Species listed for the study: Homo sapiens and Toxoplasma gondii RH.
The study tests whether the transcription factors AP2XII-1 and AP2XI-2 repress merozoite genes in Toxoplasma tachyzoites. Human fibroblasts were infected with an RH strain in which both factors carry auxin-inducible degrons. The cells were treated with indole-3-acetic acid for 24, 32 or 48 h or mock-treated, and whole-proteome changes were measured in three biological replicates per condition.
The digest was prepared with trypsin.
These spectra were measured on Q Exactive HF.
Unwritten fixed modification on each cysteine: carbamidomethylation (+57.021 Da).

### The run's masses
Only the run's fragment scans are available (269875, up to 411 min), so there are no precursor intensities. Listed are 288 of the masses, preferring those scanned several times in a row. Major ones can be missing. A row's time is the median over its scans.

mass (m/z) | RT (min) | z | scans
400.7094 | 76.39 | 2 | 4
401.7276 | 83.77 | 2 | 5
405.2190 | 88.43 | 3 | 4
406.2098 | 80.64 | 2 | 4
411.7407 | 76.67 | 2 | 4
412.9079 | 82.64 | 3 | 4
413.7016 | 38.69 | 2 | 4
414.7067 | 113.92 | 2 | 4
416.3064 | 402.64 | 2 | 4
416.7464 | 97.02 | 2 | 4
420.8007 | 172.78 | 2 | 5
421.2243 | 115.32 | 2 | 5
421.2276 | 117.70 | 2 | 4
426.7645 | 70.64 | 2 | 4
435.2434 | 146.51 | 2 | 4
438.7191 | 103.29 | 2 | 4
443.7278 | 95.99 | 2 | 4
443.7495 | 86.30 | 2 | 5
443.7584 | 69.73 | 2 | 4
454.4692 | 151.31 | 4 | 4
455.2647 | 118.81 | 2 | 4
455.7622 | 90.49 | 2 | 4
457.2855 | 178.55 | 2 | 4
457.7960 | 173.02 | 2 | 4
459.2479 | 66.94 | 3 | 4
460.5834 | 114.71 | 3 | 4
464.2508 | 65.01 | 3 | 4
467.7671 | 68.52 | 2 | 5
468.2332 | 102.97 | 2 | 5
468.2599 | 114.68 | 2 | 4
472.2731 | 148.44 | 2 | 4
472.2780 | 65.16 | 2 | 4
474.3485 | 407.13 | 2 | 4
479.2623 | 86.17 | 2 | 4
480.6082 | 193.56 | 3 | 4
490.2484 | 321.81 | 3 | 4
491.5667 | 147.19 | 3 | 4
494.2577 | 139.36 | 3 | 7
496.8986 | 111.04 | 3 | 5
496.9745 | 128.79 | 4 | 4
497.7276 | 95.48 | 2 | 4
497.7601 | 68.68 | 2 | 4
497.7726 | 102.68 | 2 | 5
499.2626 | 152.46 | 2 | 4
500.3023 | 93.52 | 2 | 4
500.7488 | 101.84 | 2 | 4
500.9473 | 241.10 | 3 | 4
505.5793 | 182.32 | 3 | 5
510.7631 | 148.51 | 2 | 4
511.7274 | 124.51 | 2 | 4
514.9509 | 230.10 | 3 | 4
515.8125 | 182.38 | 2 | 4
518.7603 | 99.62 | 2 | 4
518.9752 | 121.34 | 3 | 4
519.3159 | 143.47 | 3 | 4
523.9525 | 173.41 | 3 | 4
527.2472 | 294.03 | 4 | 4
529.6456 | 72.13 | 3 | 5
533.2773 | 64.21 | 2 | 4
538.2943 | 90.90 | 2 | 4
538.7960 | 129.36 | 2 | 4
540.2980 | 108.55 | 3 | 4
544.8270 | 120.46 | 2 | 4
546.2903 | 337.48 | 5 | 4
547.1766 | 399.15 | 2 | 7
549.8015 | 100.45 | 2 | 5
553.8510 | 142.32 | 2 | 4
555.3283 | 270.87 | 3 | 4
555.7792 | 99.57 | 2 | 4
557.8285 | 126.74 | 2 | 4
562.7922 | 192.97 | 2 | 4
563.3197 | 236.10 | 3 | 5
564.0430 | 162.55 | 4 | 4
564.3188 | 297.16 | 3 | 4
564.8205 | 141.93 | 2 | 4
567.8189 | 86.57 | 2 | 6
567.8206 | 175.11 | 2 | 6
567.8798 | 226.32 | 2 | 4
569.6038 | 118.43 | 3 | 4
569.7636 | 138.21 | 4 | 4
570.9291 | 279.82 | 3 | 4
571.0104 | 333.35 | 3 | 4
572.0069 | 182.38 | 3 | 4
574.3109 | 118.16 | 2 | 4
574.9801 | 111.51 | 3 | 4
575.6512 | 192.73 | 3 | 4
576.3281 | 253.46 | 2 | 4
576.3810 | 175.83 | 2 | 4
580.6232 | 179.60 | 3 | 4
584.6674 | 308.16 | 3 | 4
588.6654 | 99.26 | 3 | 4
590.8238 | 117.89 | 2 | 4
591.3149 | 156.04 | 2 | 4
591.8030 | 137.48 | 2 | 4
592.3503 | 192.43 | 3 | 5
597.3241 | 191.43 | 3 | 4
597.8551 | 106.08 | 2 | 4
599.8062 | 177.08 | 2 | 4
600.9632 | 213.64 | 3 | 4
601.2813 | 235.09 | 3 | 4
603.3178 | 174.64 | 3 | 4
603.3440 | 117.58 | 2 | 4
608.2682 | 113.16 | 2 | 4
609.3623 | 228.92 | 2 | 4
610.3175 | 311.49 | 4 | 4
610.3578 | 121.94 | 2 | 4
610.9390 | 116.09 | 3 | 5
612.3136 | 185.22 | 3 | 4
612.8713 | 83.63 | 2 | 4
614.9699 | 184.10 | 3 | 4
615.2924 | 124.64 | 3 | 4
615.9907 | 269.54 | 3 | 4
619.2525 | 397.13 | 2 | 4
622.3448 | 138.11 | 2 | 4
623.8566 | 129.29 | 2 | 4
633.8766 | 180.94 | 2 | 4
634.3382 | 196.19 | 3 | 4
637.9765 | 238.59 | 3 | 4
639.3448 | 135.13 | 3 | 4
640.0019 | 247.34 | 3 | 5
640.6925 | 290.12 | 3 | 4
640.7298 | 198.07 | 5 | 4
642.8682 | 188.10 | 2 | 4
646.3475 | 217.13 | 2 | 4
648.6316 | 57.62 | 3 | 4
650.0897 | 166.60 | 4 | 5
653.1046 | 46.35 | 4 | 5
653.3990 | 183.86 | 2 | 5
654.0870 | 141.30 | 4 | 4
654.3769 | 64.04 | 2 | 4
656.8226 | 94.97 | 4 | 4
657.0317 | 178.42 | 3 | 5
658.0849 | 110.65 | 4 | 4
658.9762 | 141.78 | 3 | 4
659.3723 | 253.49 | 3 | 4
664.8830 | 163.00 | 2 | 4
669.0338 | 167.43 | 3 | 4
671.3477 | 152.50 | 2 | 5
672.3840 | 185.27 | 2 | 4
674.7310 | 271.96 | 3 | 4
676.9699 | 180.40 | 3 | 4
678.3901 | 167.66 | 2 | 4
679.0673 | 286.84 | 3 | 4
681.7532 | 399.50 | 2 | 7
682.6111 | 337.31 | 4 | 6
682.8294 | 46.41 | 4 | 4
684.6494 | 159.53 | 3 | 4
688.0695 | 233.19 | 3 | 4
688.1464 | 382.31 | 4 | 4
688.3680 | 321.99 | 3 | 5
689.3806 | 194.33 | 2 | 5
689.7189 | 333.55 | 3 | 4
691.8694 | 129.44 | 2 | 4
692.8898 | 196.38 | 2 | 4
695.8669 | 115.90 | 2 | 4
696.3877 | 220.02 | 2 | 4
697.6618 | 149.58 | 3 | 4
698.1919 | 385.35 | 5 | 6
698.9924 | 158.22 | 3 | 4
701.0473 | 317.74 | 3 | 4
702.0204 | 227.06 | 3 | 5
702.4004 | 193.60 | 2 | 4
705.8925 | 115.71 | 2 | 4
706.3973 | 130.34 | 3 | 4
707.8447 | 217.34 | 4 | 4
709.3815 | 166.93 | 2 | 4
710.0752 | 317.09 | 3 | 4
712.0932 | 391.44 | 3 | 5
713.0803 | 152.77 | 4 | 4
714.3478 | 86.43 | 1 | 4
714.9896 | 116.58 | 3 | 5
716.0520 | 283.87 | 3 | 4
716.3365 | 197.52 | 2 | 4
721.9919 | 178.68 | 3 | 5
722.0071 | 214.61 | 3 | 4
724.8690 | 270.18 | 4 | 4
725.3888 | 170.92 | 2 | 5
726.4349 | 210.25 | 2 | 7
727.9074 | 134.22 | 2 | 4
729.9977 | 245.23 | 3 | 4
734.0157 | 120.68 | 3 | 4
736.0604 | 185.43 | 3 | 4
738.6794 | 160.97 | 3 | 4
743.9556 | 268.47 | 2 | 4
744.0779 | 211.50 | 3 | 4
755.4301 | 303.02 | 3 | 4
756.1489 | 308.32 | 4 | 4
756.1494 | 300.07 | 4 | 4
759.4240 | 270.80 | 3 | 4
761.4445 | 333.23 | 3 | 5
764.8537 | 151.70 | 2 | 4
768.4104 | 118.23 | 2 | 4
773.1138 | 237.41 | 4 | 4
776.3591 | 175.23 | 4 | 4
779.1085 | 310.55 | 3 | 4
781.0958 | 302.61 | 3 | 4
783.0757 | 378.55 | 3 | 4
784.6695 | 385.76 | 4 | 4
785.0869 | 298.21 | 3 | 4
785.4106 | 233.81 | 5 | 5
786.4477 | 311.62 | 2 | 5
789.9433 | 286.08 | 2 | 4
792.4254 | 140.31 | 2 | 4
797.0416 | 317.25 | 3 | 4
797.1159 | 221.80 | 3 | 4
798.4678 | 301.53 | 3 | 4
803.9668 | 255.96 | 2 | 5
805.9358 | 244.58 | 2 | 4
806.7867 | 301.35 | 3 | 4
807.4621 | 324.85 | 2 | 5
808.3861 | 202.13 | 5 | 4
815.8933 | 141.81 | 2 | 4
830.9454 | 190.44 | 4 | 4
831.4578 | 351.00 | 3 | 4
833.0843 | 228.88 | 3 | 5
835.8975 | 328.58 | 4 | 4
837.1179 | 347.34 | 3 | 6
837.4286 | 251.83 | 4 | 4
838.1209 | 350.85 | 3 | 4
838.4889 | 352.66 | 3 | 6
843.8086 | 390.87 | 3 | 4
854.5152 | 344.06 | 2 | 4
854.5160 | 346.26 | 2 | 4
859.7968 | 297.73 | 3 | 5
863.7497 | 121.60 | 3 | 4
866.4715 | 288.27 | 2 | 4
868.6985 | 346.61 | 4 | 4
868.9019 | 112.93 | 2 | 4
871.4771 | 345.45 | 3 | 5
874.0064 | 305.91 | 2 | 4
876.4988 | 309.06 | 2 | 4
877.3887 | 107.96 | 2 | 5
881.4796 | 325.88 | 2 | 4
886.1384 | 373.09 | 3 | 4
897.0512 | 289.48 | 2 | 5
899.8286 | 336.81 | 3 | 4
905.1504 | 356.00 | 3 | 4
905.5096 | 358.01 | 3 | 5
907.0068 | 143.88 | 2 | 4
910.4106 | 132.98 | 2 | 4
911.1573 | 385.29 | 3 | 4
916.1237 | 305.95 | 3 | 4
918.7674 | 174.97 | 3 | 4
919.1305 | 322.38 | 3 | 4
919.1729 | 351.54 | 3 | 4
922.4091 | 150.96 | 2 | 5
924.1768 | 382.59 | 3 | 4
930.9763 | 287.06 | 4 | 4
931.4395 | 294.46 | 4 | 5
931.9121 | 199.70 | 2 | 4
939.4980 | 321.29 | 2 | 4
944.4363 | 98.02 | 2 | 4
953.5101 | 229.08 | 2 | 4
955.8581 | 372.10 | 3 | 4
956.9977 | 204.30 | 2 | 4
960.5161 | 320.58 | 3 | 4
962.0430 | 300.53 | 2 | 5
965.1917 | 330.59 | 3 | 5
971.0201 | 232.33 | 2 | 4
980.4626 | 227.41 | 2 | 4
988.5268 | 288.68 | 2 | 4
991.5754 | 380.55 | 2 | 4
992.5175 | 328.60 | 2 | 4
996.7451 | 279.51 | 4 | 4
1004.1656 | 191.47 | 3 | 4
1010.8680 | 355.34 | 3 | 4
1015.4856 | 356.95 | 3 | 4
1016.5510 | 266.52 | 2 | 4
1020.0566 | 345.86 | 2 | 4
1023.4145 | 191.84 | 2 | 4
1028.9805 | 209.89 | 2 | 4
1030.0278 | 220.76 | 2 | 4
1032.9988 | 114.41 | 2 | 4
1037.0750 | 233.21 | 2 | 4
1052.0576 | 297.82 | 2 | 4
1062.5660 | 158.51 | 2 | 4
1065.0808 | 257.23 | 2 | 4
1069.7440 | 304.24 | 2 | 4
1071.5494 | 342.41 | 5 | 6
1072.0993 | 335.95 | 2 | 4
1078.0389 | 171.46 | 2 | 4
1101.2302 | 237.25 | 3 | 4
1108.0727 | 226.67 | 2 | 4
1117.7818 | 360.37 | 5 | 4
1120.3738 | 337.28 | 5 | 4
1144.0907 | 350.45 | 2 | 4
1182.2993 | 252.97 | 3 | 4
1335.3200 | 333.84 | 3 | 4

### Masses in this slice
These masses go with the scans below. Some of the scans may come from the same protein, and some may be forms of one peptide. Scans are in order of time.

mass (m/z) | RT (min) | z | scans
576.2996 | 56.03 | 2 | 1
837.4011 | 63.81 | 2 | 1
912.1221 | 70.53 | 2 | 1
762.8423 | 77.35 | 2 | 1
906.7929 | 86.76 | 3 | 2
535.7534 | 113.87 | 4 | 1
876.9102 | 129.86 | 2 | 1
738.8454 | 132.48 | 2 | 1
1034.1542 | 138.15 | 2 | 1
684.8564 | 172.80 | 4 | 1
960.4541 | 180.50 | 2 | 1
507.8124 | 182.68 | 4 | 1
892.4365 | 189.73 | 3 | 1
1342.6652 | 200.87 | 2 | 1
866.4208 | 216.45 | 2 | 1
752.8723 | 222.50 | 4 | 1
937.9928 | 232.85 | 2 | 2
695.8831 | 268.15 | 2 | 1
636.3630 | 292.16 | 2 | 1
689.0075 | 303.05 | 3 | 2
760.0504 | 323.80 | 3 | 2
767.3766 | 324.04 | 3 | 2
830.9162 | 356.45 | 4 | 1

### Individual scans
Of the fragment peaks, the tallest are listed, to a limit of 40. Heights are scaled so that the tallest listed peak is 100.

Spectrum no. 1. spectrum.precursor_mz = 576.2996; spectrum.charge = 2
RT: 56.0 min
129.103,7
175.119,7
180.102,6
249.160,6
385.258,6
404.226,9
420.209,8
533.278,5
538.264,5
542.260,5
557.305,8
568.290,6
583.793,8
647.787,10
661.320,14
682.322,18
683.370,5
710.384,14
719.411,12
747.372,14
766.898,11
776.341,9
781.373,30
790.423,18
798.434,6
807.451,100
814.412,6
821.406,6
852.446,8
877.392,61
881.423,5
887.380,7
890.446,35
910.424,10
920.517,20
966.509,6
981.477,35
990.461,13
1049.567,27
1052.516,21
Best hit: VASWAVSFER, probable, 85%; else VALVCADTFR, unlikely, 5%
More than one sequence is compatible with the scan.
Source protein: Regulator of G-protein signaling 12 (RGS12, O14924, Homo sapiens)
Assignments under the best match: 981.48 -> y8, 1052.52 -> y9, 175.12 -> y1, 538.26 -> y4

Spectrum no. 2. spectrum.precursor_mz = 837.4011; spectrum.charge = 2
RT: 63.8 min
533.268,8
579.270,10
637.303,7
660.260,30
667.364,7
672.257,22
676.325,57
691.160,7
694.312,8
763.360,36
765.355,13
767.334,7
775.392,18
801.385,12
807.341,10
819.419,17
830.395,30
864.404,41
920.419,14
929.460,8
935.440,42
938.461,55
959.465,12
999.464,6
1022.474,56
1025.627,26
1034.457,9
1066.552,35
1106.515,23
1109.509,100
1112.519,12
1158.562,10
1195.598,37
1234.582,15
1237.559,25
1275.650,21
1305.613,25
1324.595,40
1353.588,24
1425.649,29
Best hit: SQHLGEELQGFWDK, possible, 55%; else CGERFRQNSHLNR, unlikely, 15%
More than one sequence is compatible with the scan.
Source protein: ATP-binding cassette sub-family C member 4 (ABCC4, O15439, Homo sapiens), if the peptide is right
Assignments under the best match: 1022.47 -> b9

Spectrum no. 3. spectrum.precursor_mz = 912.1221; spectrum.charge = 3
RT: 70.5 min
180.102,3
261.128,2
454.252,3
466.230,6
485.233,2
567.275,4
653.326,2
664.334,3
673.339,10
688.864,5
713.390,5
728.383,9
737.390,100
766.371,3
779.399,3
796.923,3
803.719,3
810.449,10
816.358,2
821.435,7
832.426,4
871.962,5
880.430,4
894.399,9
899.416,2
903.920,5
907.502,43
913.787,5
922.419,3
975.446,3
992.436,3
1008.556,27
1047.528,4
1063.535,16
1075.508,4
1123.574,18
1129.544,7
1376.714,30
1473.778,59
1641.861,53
Best hit: IM[Oxidation]NSFGPSAATPAPPGVDTPPPSRPEK, probable, 90%
Source protein: Collagen alpha-3(VI) chain (COL6A3, P12111, Homo sapiens)
Assignments: 737.39 -> y14^2+, 1473.78 -> y14, 1641.86 -> y16, 907.50 -> y8, 1376.71 -> y13, 1008.56 -> y9, 1123.57 -> y10, 1063.54 -> y22^2+, 810.45 -> y7, 728.38 -> y14-H2O^2+, 821.44 -> y16^2+, 466.23 -> internal-PPGVD, 688.86 -> y13^2+, 871.96 -> y17^2+, 713.39 -> y6, 567.28 -> internal-PPGVDT, 1075.51 -> b11-H2O, 454.25 -> y8^2+, 992.44 -> b10, 261.13 -> b2

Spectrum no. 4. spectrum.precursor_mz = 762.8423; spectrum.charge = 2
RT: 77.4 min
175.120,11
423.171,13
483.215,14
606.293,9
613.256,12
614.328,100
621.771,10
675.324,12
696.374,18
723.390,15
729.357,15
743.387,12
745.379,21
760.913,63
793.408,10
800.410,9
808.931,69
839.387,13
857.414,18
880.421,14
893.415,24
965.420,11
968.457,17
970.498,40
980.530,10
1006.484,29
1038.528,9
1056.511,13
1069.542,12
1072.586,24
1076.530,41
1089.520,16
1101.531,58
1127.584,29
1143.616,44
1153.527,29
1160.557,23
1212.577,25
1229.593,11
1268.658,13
Best hit: DGQAM[Oxidation]LW[Dioxidation]DLNEGK, possible, 40%
Source protein: Small ribosomal subunit protein RACK1 (RACK1, P63244, Homo sapiens), if the peptide is right
Assignments: 1153.53 -> y9, 1006.48 -> y8, 893.42 -> y7, 1160.56 -> y10-CH4SO, 1089.52 -> y9-CH4SO, 675.32 -> y6

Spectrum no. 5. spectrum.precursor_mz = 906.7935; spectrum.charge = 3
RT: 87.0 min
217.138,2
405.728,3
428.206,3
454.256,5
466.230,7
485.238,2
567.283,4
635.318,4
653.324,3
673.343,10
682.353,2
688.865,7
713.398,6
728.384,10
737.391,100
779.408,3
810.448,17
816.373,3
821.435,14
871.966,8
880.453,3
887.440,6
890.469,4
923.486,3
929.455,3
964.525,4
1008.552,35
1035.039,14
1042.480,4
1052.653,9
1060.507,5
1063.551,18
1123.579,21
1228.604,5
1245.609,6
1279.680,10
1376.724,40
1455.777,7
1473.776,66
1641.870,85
Against scan 3, this peptide measures about 15.99 Da lighter. Shared peaks include scan 3's y13, y13^2+, y14, y14^2+, y16, y16^2+, y17^2+ and y22^2+.
Best hit: IMNSFGPSAATPAPPGVDTPPPSRPEK, probable, 90%
Source protein: Collagen alpha-3(VI) chain (COL6A3, P12111, Homo sapiens)
Assignments: 737.39 -> y14^2+, 1641.87 -> y16, 1473.78 -> y14, 1376.72 -> y13, 1008.55 -> y9, 1123.58 -> y10, 1063.55 -> y22^2+, 810.45 -> y7, 821.44 -> y16^2+, 1035.04 -> y21^2+, 1279.68 -> y12, 728.38 -> y14-H2O^2+, 871.97 -> y17^2+, 688.87 -> y13^2+, 466.23 -> internal-PPGVD, 1455.78 -> y14-H2O, 1245.61 -> b13, 713.40 -> y6, 454.26 -> y8^2+, 1228.60 -> y25-H2O^2+, 567.28 -> internal-PPGVDT, 890.47 -> y8-NH3, 816.37 -> b8-H2O, 405.73 -> y7^2+, 217.14 -> a2

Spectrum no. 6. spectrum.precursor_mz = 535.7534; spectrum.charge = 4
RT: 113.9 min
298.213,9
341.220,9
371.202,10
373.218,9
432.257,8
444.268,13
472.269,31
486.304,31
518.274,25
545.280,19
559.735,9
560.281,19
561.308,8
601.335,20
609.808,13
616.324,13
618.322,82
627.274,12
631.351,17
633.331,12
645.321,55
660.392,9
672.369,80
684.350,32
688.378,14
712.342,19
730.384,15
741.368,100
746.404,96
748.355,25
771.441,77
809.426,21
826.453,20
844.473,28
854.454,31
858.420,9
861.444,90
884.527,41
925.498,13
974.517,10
Best hit: GDSKKDDEENYLDLFSHK, possible, 60%
Source protein: KH domain-containing, RNA-binding, signal transduction-associated protein 1 (KHDRBS1, Q07666, Homo sapiens), if the peptide is right
Assignments: 518.27 -> y4, 560.28 -> y9-NH3^2+, 631.35 -> y5, 371.20 -> y3, 559.74 -> b10^2+
Probably co-isolated: ARPFPDGLAEDIDKGEVSAR [z=4] - 432.26 -> y4, 472.27 -> b4, 618.32 -> y6, 684.35 -> b6, 741.37 -> b7, 854.45 -> b8, 861.44 -> y8

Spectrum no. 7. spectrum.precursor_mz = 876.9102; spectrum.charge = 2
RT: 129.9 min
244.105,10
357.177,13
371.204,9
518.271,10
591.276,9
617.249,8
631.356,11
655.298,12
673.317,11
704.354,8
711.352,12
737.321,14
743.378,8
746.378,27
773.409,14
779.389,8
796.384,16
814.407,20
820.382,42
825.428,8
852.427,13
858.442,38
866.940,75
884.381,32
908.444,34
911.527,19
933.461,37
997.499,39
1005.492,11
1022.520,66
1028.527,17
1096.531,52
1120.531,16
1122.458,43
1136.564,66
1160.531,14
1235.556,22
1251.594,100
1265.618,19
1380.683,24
Best hit: KDDEENYLDLFSHK, confident, 99%
Source protein: KH domain-containing, RNA-binding, signal transduction-associated protein 1 (KHDRBS1, Q07666, Homo sapiens)
Assignments: 1136.56 -> y9, 1022.52 -> y8, 1122.46 -> b9, 746.38 -> y6, 1235.56 -> b10, 1265.62 -> y10, 1005.49 -> y8-NH3, 631.36 -> y5, 518.27 -> y4, 371.20 -> y3, 617.25 -> b5

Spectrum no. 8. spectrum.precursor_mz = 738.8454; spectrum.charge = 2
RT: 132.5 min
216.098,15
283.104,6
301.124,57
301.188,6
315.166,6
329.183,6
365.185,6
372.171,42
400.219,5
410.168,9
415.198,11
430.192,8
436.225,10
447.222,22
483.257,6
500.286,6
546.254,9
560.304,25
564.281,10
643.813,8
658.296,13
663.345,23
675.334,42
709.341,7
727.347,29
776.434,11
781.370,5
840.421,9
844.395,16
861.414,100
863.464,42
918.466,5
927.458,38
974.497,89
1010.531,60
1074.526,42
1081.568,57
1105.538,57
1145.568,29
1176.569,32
Best hit: DGQAMLWDLNEGK, confident, 99%
Source protein: Small ribosomal subunit protein RACK1 (RACK1, P63244, Homo sapiens)
Assignments: 861.41 -> y7, 974.50 -> y8, 1105.54 -> y9, 675.33 -> y6, 1176.57 -> y10, 560.30 -> y5, 447.22 -> y4, 415.20 -> internal-LWD, 643.81 -> y11-H2O^2+, 430.19 -> y4-NH3, 283.10 -> b3-H2O, 315.17 -> y3-H2O
Probably co-isolated: SAGLAFSLYQAM[Oxidation]AK [z=2] - 216.10 -> b3, 329.18 -> b4, 365.19 -> y3, 400.22 -> b5, 436.23 -> y4, 564.28 -> y5, 727.35 -> y6, 927.46 -> y8, 1074.53 -> y9, 1145.57 -> y10

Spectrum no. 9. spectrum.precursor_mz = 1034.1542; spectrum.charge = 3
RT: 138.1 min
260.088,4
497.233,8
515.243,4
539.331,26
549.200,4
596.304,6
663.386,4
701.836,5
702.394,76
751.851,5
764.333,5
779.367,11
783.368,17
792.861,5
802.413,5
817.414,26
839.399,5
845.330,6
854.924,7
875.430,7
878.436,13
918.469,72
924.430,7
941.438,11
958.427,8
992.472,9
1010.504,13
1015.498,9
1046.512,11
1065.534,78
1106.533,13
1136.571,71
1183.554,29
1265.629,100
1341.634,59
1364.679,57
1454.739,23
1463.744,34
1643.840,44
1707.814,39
Best hit: none found

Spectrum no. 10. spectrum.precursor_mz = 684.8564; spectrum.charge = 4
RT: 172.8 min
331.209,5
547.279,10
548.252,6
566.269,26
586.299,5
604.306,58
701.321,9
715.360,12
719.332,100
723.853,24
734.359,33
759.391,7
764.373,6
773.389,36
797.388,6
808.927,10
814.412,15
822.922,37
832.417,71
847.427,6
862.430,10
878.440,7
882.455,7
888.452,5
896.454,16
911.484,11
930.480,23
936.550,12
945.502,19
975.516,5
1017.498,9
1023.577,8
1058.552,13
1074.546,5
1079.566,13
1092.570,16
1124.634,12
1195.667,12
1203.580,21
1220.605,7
Best hit: SVHNGAPAPVSGEKDVVFLLDGSEGVR, confident, 99%
Source protein: Collagen alpha-3(VI) chain (COL6A3, P12111, Homo sapiens)
Assignments: 719.33 -> y7, 832.42 -> y8, 604.31 -> y6, 822.92 -> b17^2+, 773.39 -> b16^2+, 734.36 -> b8, 566.27 -> b6, 723.85 -> b15^2+, 930.48 -> b10, 1203.58 -> b13, 945.50 -> y9, 896.45 -> b18^2+, 1092.57 -> y10, 814.41 -> y8-H2O, 547.28 -> y5, 701.32 -> y7-H2O, 586.30 -> y6-H2O, 331.21 -> y3

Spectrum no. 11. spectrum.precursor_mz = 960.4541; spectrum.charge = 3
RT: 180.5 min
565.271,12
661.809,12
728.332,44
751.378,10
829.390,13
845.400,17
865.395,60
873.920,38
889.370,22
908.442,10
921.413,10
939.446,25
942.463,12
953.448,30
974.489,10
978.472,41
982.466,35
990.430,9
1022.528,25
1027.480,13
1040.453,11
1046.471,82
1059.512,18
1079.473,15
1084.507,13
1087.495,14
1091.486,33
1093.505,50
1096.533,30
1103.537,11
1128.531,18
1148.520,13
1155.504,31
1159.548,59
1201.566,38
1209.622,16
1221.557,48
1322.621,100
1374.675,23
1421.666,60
Best hit: unidentified

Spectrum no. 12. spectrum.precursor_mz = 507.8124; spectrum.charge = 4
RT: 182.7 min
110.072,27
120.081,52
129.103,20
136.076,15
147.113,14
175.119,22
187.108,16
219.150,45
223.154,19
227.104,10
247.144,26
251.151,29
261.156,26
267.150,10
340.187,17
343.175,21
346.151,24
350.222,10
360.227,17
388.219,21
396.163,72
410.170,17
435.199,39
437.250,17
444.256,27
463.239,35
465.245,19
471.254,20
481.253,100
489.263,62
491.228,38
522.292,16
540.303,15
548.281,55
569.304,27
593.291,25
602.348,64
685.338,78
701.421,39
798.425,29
Best hit: HIVLKPPTIVTQVIEVNK, probable, 90%
Source protein: Collagen alpha-3(VI) chain (COL6A3, P12111, Homo sapiens)
Assignments: 602.35 -> y5, 489.26 -> y4, 701.42 -> y6, 251.15 -> b2, 110.07 -> immonium H, 261.16 -> y2, 471.25 -> y4-H2O, 129.10 -> y1-H2O, 223.15 -> a2, 360.23 -> y3, 147.11 -> y1, 350.22 -> b3

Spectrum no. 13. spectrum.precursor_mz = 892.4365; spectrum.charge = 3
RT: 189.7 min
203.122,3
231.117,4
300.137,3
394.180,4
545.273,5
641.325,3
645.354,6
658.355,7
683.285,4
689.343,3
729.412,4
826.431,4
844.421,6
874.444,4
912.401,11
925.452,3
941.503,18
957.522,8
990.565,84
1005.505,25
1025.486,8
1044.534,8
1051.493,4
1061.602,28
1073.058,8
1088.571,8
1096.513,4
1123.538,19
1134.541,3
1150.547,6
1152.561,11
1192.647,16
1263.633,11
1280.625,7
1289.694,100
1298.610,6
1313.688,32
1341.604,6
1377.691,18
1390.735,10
Best hit: GHNGW[Dioxidation]VTQIATTPQFPDM[Oxidation]ILSASR, unlikely, 35%
Source protein: Small ribosomal subunit protein RACK1 (RACK1, P63244, Homo sapiens), if the peptide is right
Assignments: 1313.69 -> y12-CH4SO, 1005.51 -> y9, 1377.69 -> y12, 941.50 -> y9-CH4SO, 912.40 -> b8, 1152.56 -> y10, 1025.49 -> b9, 1088.57 -> y10-CH4SO, 1280.63 -> y11, 1298.61 -> b12, 1096.51 -> b10, 683.29 -> b6, 1134.54 -> y10-H2O, 689.34 -> y12^2+

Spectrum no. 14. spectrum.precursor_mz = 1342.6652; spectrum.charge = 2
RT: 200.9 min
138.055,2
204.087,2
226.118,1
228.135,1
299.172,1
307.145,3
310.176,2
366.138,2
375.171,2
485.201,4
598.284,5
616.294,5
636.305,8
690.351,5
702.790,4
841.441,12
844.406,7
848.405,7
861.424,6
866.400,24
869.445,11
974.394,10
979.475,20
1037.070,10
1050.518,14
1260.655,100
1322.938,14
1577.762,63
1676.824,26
Best hit: SASSSTINLM[Oxidation]VSTEPLALTETDICK, probable, 90%
Source protein: Collagen alpha-3(VI) chain (COL6A3, P12111, Homo sapiens)
Assignments: 1260.66 -> y11, 1577.76 -> y14, 1676.82 -> y15, 866.40 -> y7, 979.48 -> y8, 1050.52 -> y9, 636.31 -> y5, 844.41 -> b9-NH3, 861.42 -> b9, 616.29 -> b7-H2O, 307.15 -> y2, 375.17 -> internal-NLM[Oxidation], 228.14 -> internal-IN

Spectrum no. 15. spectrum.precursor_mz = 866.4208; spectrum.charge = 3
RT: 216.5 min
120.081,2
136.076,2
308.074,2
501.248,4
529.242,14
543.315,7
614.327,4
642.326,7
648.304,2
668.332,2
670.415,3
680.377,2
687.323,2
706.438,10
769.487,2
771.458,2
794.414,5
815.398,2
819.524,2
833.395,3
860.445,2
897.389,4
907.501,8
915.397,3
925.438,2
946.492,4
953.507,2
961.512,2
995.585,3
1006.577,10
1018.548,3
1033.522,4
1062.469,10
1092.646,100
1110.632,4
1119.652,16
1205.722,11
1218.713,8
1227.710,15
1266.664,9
Best hit: not identified

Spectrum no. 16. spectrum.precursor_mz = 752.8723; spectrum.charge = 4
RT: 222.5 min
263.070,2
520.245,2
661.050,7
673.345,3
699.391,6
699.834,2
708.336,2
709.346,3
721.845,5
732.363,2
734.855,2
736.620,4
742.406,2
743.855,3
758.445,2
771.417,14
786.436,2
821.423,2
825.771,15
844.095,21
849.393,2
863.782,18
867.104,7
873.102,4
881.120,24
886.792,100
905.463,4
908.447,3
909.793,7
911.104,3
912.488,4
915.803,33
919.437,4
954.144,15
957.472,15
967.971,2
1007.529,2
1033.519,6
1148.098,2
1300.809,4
Best hit: no peptide assigned

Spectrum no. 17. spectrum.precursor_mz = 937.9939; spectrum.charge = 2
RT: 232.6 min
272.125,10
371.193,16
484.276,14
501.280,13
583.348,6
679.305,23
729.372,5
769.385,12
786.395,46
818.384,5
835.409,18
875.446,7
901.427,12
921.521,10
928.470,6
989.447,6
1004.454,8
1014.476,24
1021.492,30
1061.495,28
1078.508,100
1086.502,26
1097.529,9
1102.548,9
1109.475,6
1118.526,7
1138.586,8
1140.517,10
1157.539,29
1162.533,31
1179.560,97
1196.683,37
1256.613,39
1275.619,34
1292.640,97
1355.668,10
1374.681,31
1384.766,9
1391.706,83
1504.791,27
Best hit: no reliable match

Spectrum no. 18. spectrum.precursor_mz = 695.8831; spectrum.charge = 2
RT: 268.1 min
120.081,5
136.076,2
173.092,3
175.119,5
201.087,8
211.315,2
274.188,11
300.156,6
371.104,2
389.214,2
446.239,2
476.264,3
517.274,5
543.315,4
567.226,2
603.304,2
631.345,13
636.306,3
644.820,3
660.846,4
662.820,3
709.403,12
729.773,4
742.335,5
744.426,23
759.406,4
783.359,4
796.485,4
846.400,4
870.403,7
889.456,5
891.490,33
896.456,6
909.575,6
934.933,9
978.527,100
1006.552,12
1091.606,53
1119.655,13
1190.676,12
Best hit: AEVLSFILEDVR, confident, 99%
Source protein: Symplekin (SYMPK, Q92797, Homo sapiens)
Assignments: 978.53 -> y8, 1091.61 -> y9, 891.49 -> y7, 744.43 -> y6, 631.35 -> y5, 1190.68 -> y10, 274.19 -> y2, 201.09 -> b2, 300.16 -> b3, 120.08 -> immonium F, 175.12 -> y1, 173.09 -> a2, 389.21 -> y3

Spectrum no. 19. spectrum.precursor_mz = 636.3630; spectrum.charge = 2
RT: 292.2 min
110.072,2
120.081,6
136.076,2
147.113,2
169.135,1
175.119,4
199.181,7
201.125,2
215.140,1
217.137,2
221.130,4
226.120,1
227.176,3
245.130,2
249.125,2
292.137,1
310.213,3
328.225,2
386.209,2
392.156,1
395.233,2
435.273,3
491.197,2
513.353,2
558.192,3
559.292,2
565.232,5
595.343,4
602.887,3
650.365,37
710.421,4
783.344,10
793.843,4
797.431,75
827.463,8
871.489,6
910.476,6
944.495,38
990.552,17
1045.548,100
Best hit: LLTFFGSALFR, confident, 99%
Source protein: O-phosphoseryl-tRNA(Sec) selenium transferase (BN1205_100180, A0A125YXH4, Toxoplasma gondii)
Assignments: 1045.55 -> y9, 797.43 -> y7, 944.50 -> y8, 650.37 -> y6, 199.18 -> a2, 120.08 -> immonium F, 175.12 -> y1, 221.13 -> internal-TF-CO, 227.18 -> b2, 435.27 -> y3, 310.21 -> b3-H2O, 249.13 -> internal-TF, 328.23 -> b3, 215.14 -> internal-LT

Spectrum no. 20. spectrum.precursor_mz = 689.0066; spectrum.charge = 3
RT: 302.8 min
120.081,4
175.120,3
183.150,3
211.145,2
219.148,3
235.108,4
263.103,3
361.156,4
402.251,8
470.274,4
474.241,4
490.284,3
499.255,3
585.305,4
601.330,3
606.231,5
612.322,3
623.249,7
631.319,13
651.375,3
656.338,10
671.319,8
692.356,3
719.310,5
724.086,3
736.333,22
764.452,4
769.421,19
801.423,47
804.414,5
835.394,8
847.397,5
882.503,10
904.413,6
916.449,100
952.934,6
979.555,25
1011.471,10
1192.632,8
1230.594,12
Best hit: DFVM[Oxidation]NLVNSLDIGNDNIR, confident, 99%
Source protein: Collagen alpha-3(VI) chain (COL6A3, P12111, Homo sapiens)
Assignments: 916.45 -> y8, 801.42 -> y7, 736.33 -> b6, 631.32 -> y5, 656.34 -> y12-H2O^2+, 671.32 -> y6-NH3, 835.39 -> b7, 402.25 -> y3, 623.25 -> b5, 719.31 -> b6-NH3, 606.23 -> b5-NH3, 120.08 -> immonium F, 235.11 -> a2, 361.16 -> internal-VM[Oxidation]N, 474.24 -> internal-VM[Oxidation]NL, 175.12 -> y1, 263.10 -> b2

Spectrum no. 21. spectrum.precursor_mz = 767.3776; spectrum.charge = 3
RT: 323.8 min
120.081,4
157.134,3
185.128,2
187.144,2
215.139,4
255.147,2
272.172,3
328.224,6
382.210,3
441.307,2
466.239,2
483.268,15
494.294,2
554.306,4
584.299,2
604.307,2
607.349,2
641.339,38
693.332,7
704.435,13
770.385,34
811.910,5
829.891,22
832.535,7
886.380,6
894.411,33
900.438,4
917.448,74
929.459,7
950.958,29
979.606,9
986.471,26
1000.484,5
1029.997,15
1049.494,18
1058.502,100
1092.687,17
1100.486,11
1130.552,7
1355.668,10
Best hit: ALGSAIEYTIENVFESAPNPR plus a sodium ion in place of a proton (+21.982 Da), site not determined, probable, 90%
Source protein: Collagen alpha-3(VI) chain (COL6A3, P12111, Homo sapiens)
Assignments: 1058.50 -> y19^2+, 917.45 -> y8, 641.34 -> y6, 770.39 -> y7, 894.41 -> y15^2+, 950.96 -> y16^2+, 986.47 -> y17^2+, 829.89 -> y14^2+, 1049.49 -> y19-H2O^2+, 1030.00 -> y18^2+, 483.27 -> y4, 1130.55 -> y10, 554.31 -> y5, 215.14 -> internal-TI, 120.08 -> immonium F, 157.13 -> a2, 382.21 -> b5-H2O, 272.17 -> y2, 187.14 -> internal-TI-CO, 255.15 -> y2-NH3, 466.24 -> y4-NH3, 185.13 -> b2

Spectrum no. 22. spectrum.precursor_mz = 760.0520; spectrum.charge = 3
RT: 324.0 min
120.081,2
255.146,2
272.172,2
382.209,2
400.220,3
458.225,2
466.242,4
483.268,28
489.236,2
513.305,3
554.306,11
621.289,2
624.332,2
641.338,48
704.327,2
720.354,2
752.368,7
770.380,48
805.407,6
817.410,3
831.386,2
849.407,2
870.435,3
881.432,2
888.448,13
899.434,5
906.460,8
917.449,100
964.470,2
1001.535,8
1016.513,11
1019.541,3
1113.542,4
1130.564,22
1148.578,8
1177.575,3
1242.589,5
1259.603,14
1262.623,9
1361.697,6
Compared with scan 21, the neutral mass is about 21.98 Da lighter. The peaks in common include scan 21's y2, y4, y5, y6, y7, y8 and y10.
Best hit: ALGSAIEYTIENVFESAPNPR, confident, 99%
Source protein: Collagen alpha-3(VI) chain (COL6A3, P12111, Homo sapiens)
Assignments: 917.45 -> y8, 770.38 -> y7, 641.34 -> y6, 483.27 -> y4, 1130.56 -> y10, 1259.60 -> y11, 888.45 -> b9-H2O, 1016.51 -> y9, 554.31 -> y5, 1262.62 -> b12, 1148.58 -> b11, 906.46 -> b9, 1001.54 -> b10-H2O, 752.37 -> y7-H2O, 805.41 -> b8, 1361.70 -> b13, 899.43 -> y8-H2O, 1113.54 -> y10-NH3, 466.24 -> y4-NH3, 400.22 -> b5, 1019.54 -> b10, 513.31 -> b6, 255.15 -> y2-NH3, 272.17 -> y2, 458.23 -> internal-TIEN, 382.21 -> b5-H2O, 120.08 -> immonium F, 624.33 -> b7-H2O

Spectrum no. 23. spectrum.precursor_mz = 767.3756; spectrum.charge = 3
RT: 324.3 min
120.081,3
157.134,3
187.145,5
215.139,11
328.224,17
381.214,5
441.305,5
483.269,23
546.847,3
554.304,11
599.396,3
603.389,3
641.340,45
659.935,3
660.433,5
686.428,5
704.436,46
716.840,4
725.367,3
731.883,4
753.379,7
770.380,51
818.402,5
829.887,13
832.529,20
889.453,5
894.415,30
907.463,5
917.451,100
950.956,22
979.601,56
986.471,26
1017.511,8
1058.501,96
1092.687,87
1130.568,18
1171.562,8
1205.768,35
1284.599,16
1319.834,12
Same precursor as scan 21. Shared peaks include scan 21's y7, y8, y10, y14^2+, y15^2+, y16^2+, y17^2+ and y19^2+.
Best hit: ALGSAIEYTIENVFESAPNPR + a sodium ion in place of a proton (+21.982 Da) (site open), probable, 90%
Source protein: Collagen alpha-3(VI) chain (COL6A3, P12111, Homo sapiens)
Assignments: 917.45 -> y8, 1058.50 -> y19^2+, 770.38 -> y7, 641.34 -> y6, 894.42 -> y15^2+, 986.47 -> y17^2+, 483.27 -> y4, 950.96 -> y16^2+, 1130.57 -> y10, 1284.60 -> b12, 829.89 -> y14^2+, 554.30 -> y5, 215.14 -> internal-TI, 187.15 -> internal-TI-CO, 120.08 -> immonium F, 157.13 -> a2

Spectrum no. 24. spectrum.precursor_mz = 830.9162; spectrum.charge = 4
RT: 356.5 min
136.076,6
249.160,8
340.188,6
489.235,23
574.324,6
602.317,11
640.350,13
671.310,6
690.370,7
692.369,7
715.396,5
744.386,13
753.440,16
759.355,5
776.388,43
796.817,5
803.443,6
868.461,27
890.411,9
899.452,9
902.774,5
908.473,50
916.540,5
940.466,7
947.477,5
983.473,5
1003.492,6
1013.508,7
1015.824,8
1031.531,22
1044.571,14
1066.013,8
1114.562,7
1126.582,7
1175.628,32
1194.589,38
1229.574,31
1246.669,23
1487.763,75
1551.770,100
Best hit: YLPELMAEKDSLDPSFTHAMQLLTAEIEK, probable, 90%
Source protein: KH domain-containing, RNA-binding, signal transduction-associated protein 1 (KHDRBS1, Q07666, Homo sapiens)
Assignments: 908.47 -> y16^2+, 1175.63 -> y10, 1246.67 -> y11, 899.45 -> y16-H2O^2+, 249.16 -> a2, 1015.82 -> b27^3+, 1013.51 -> y18-H2O^2+, 1114.56 -> y20-H2O^2+, 690.37 -> y6, 692.37 -> y12^2+, 803.44 -> y7, 340.19 -> internal-LPE, 136.08 -> immonium Y, 671.31 -> internal-PELMAE, 916.54 -> y8
Probably co-isolated: LILPYLDIPLM[Oxidation]YYDLSIQHR [z=3] - 640.35 -> y5, 753.44 -> y6, 868.46 -> y7, 1031.53 -> y8, 1194.59 -> y9, 1551.77 -> y12

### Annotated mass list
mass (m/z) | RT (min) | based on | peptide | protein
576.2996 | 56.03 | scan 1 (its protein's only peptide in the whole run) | VASWAVSFER | RGS12 (rests on one peptide)
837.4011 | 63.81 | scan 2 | SQHLGEELQGFWDK (uncertain) | ABCC4, if the peptide is right
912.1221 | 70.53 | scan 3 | IM[Oxidation]NSFGPSAATPAPPGVDTPPPSRPEK | COL6A3
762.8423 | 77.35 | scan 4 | DGQAM[Oxidation]LW[Dioxidation]DLNEGK (only a guess) | RACK1, if the peptide is right
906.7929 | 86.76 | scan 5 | IMNSFGPSAATPAPPGVDTPPPSRPEK | COL6A3
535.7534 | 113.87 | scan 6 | GDSKKDDEENYLDLFSHK (uncertain) | KHDRBS1, if the peptide is right
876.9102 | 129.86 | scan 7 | KDDEENYLDLFSHK | KHDRBS1
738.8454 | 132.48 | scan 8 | DGQAMLWDLNEGK | RACK1
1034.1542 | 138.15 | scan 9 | not assigned | -
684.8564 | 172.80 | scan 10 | SVHNGAPAPVSGEKDVVFLLDGSEGVR | COL6A3
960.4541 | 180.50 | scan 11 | not assigned | -
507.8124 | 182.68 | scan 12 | HIVLKPPTIVTQVIEVNK | COL6A3
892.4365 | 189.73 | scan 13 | GHNGW[Dioxidation]VTQIATTPQFPDM[Oxidation]ILSASR (only a guess) | RACK1, if the peptide is right
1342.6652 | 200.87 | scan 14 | SASSSTINLM[Oxidation]VSTEPLALTETDICK | COL6A3
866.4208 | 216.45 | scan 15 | not assigned | -
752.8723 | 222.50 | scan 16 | not assigned | -
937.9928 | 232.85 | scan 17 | not assigned | -
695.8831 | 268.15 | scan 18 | AEVLSFILEDVR | SYMPK
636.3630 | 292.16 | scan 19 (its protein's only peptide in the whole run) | LLTFFGSALFR | O-phosphoseryl-tRNA(Sec) selenium transferase (A0A125YXH4) (rests on one peptide)
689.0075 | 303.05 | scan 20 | DFVM[Oxidation]NLVNSLDIGNDNIR | COL6A3
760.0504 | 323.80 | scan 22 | ALGSAIEYTIENVFESAPNPR | COL6A3
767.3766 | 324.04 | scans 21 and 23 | ALGSAIEYTIENVFESAPNPR + a sodium ion in place of a proton (+21.982 Da) (site open) | COL6A3
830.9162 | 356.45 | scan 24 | YLPELMAEKDSLDPSFTHAMQLLTAEIEK | KHDRBS1

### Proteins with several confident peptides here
- Scans 3, 5, 10, 12, 14, 20, 21, 22 and 23: 6 peptides of Collagen alpha-3(VI) chain (COL6A3, P12111, Homo sapiens). These scans cover residues 426-443, 660-677, 1015-1041, 1609-1635, 2714-2734 and 3089-3113 of its 3177 residues.
- Scans 7 and 24: 2 peptides of KH domain-containing, RNA-binding, signal transduction-associated protein 1 (KHDRBS1, Q07666, Homo sapiens). These scans cover residues 103-131 and 139-152 of its 443 residues. Scan 6 may belong here too.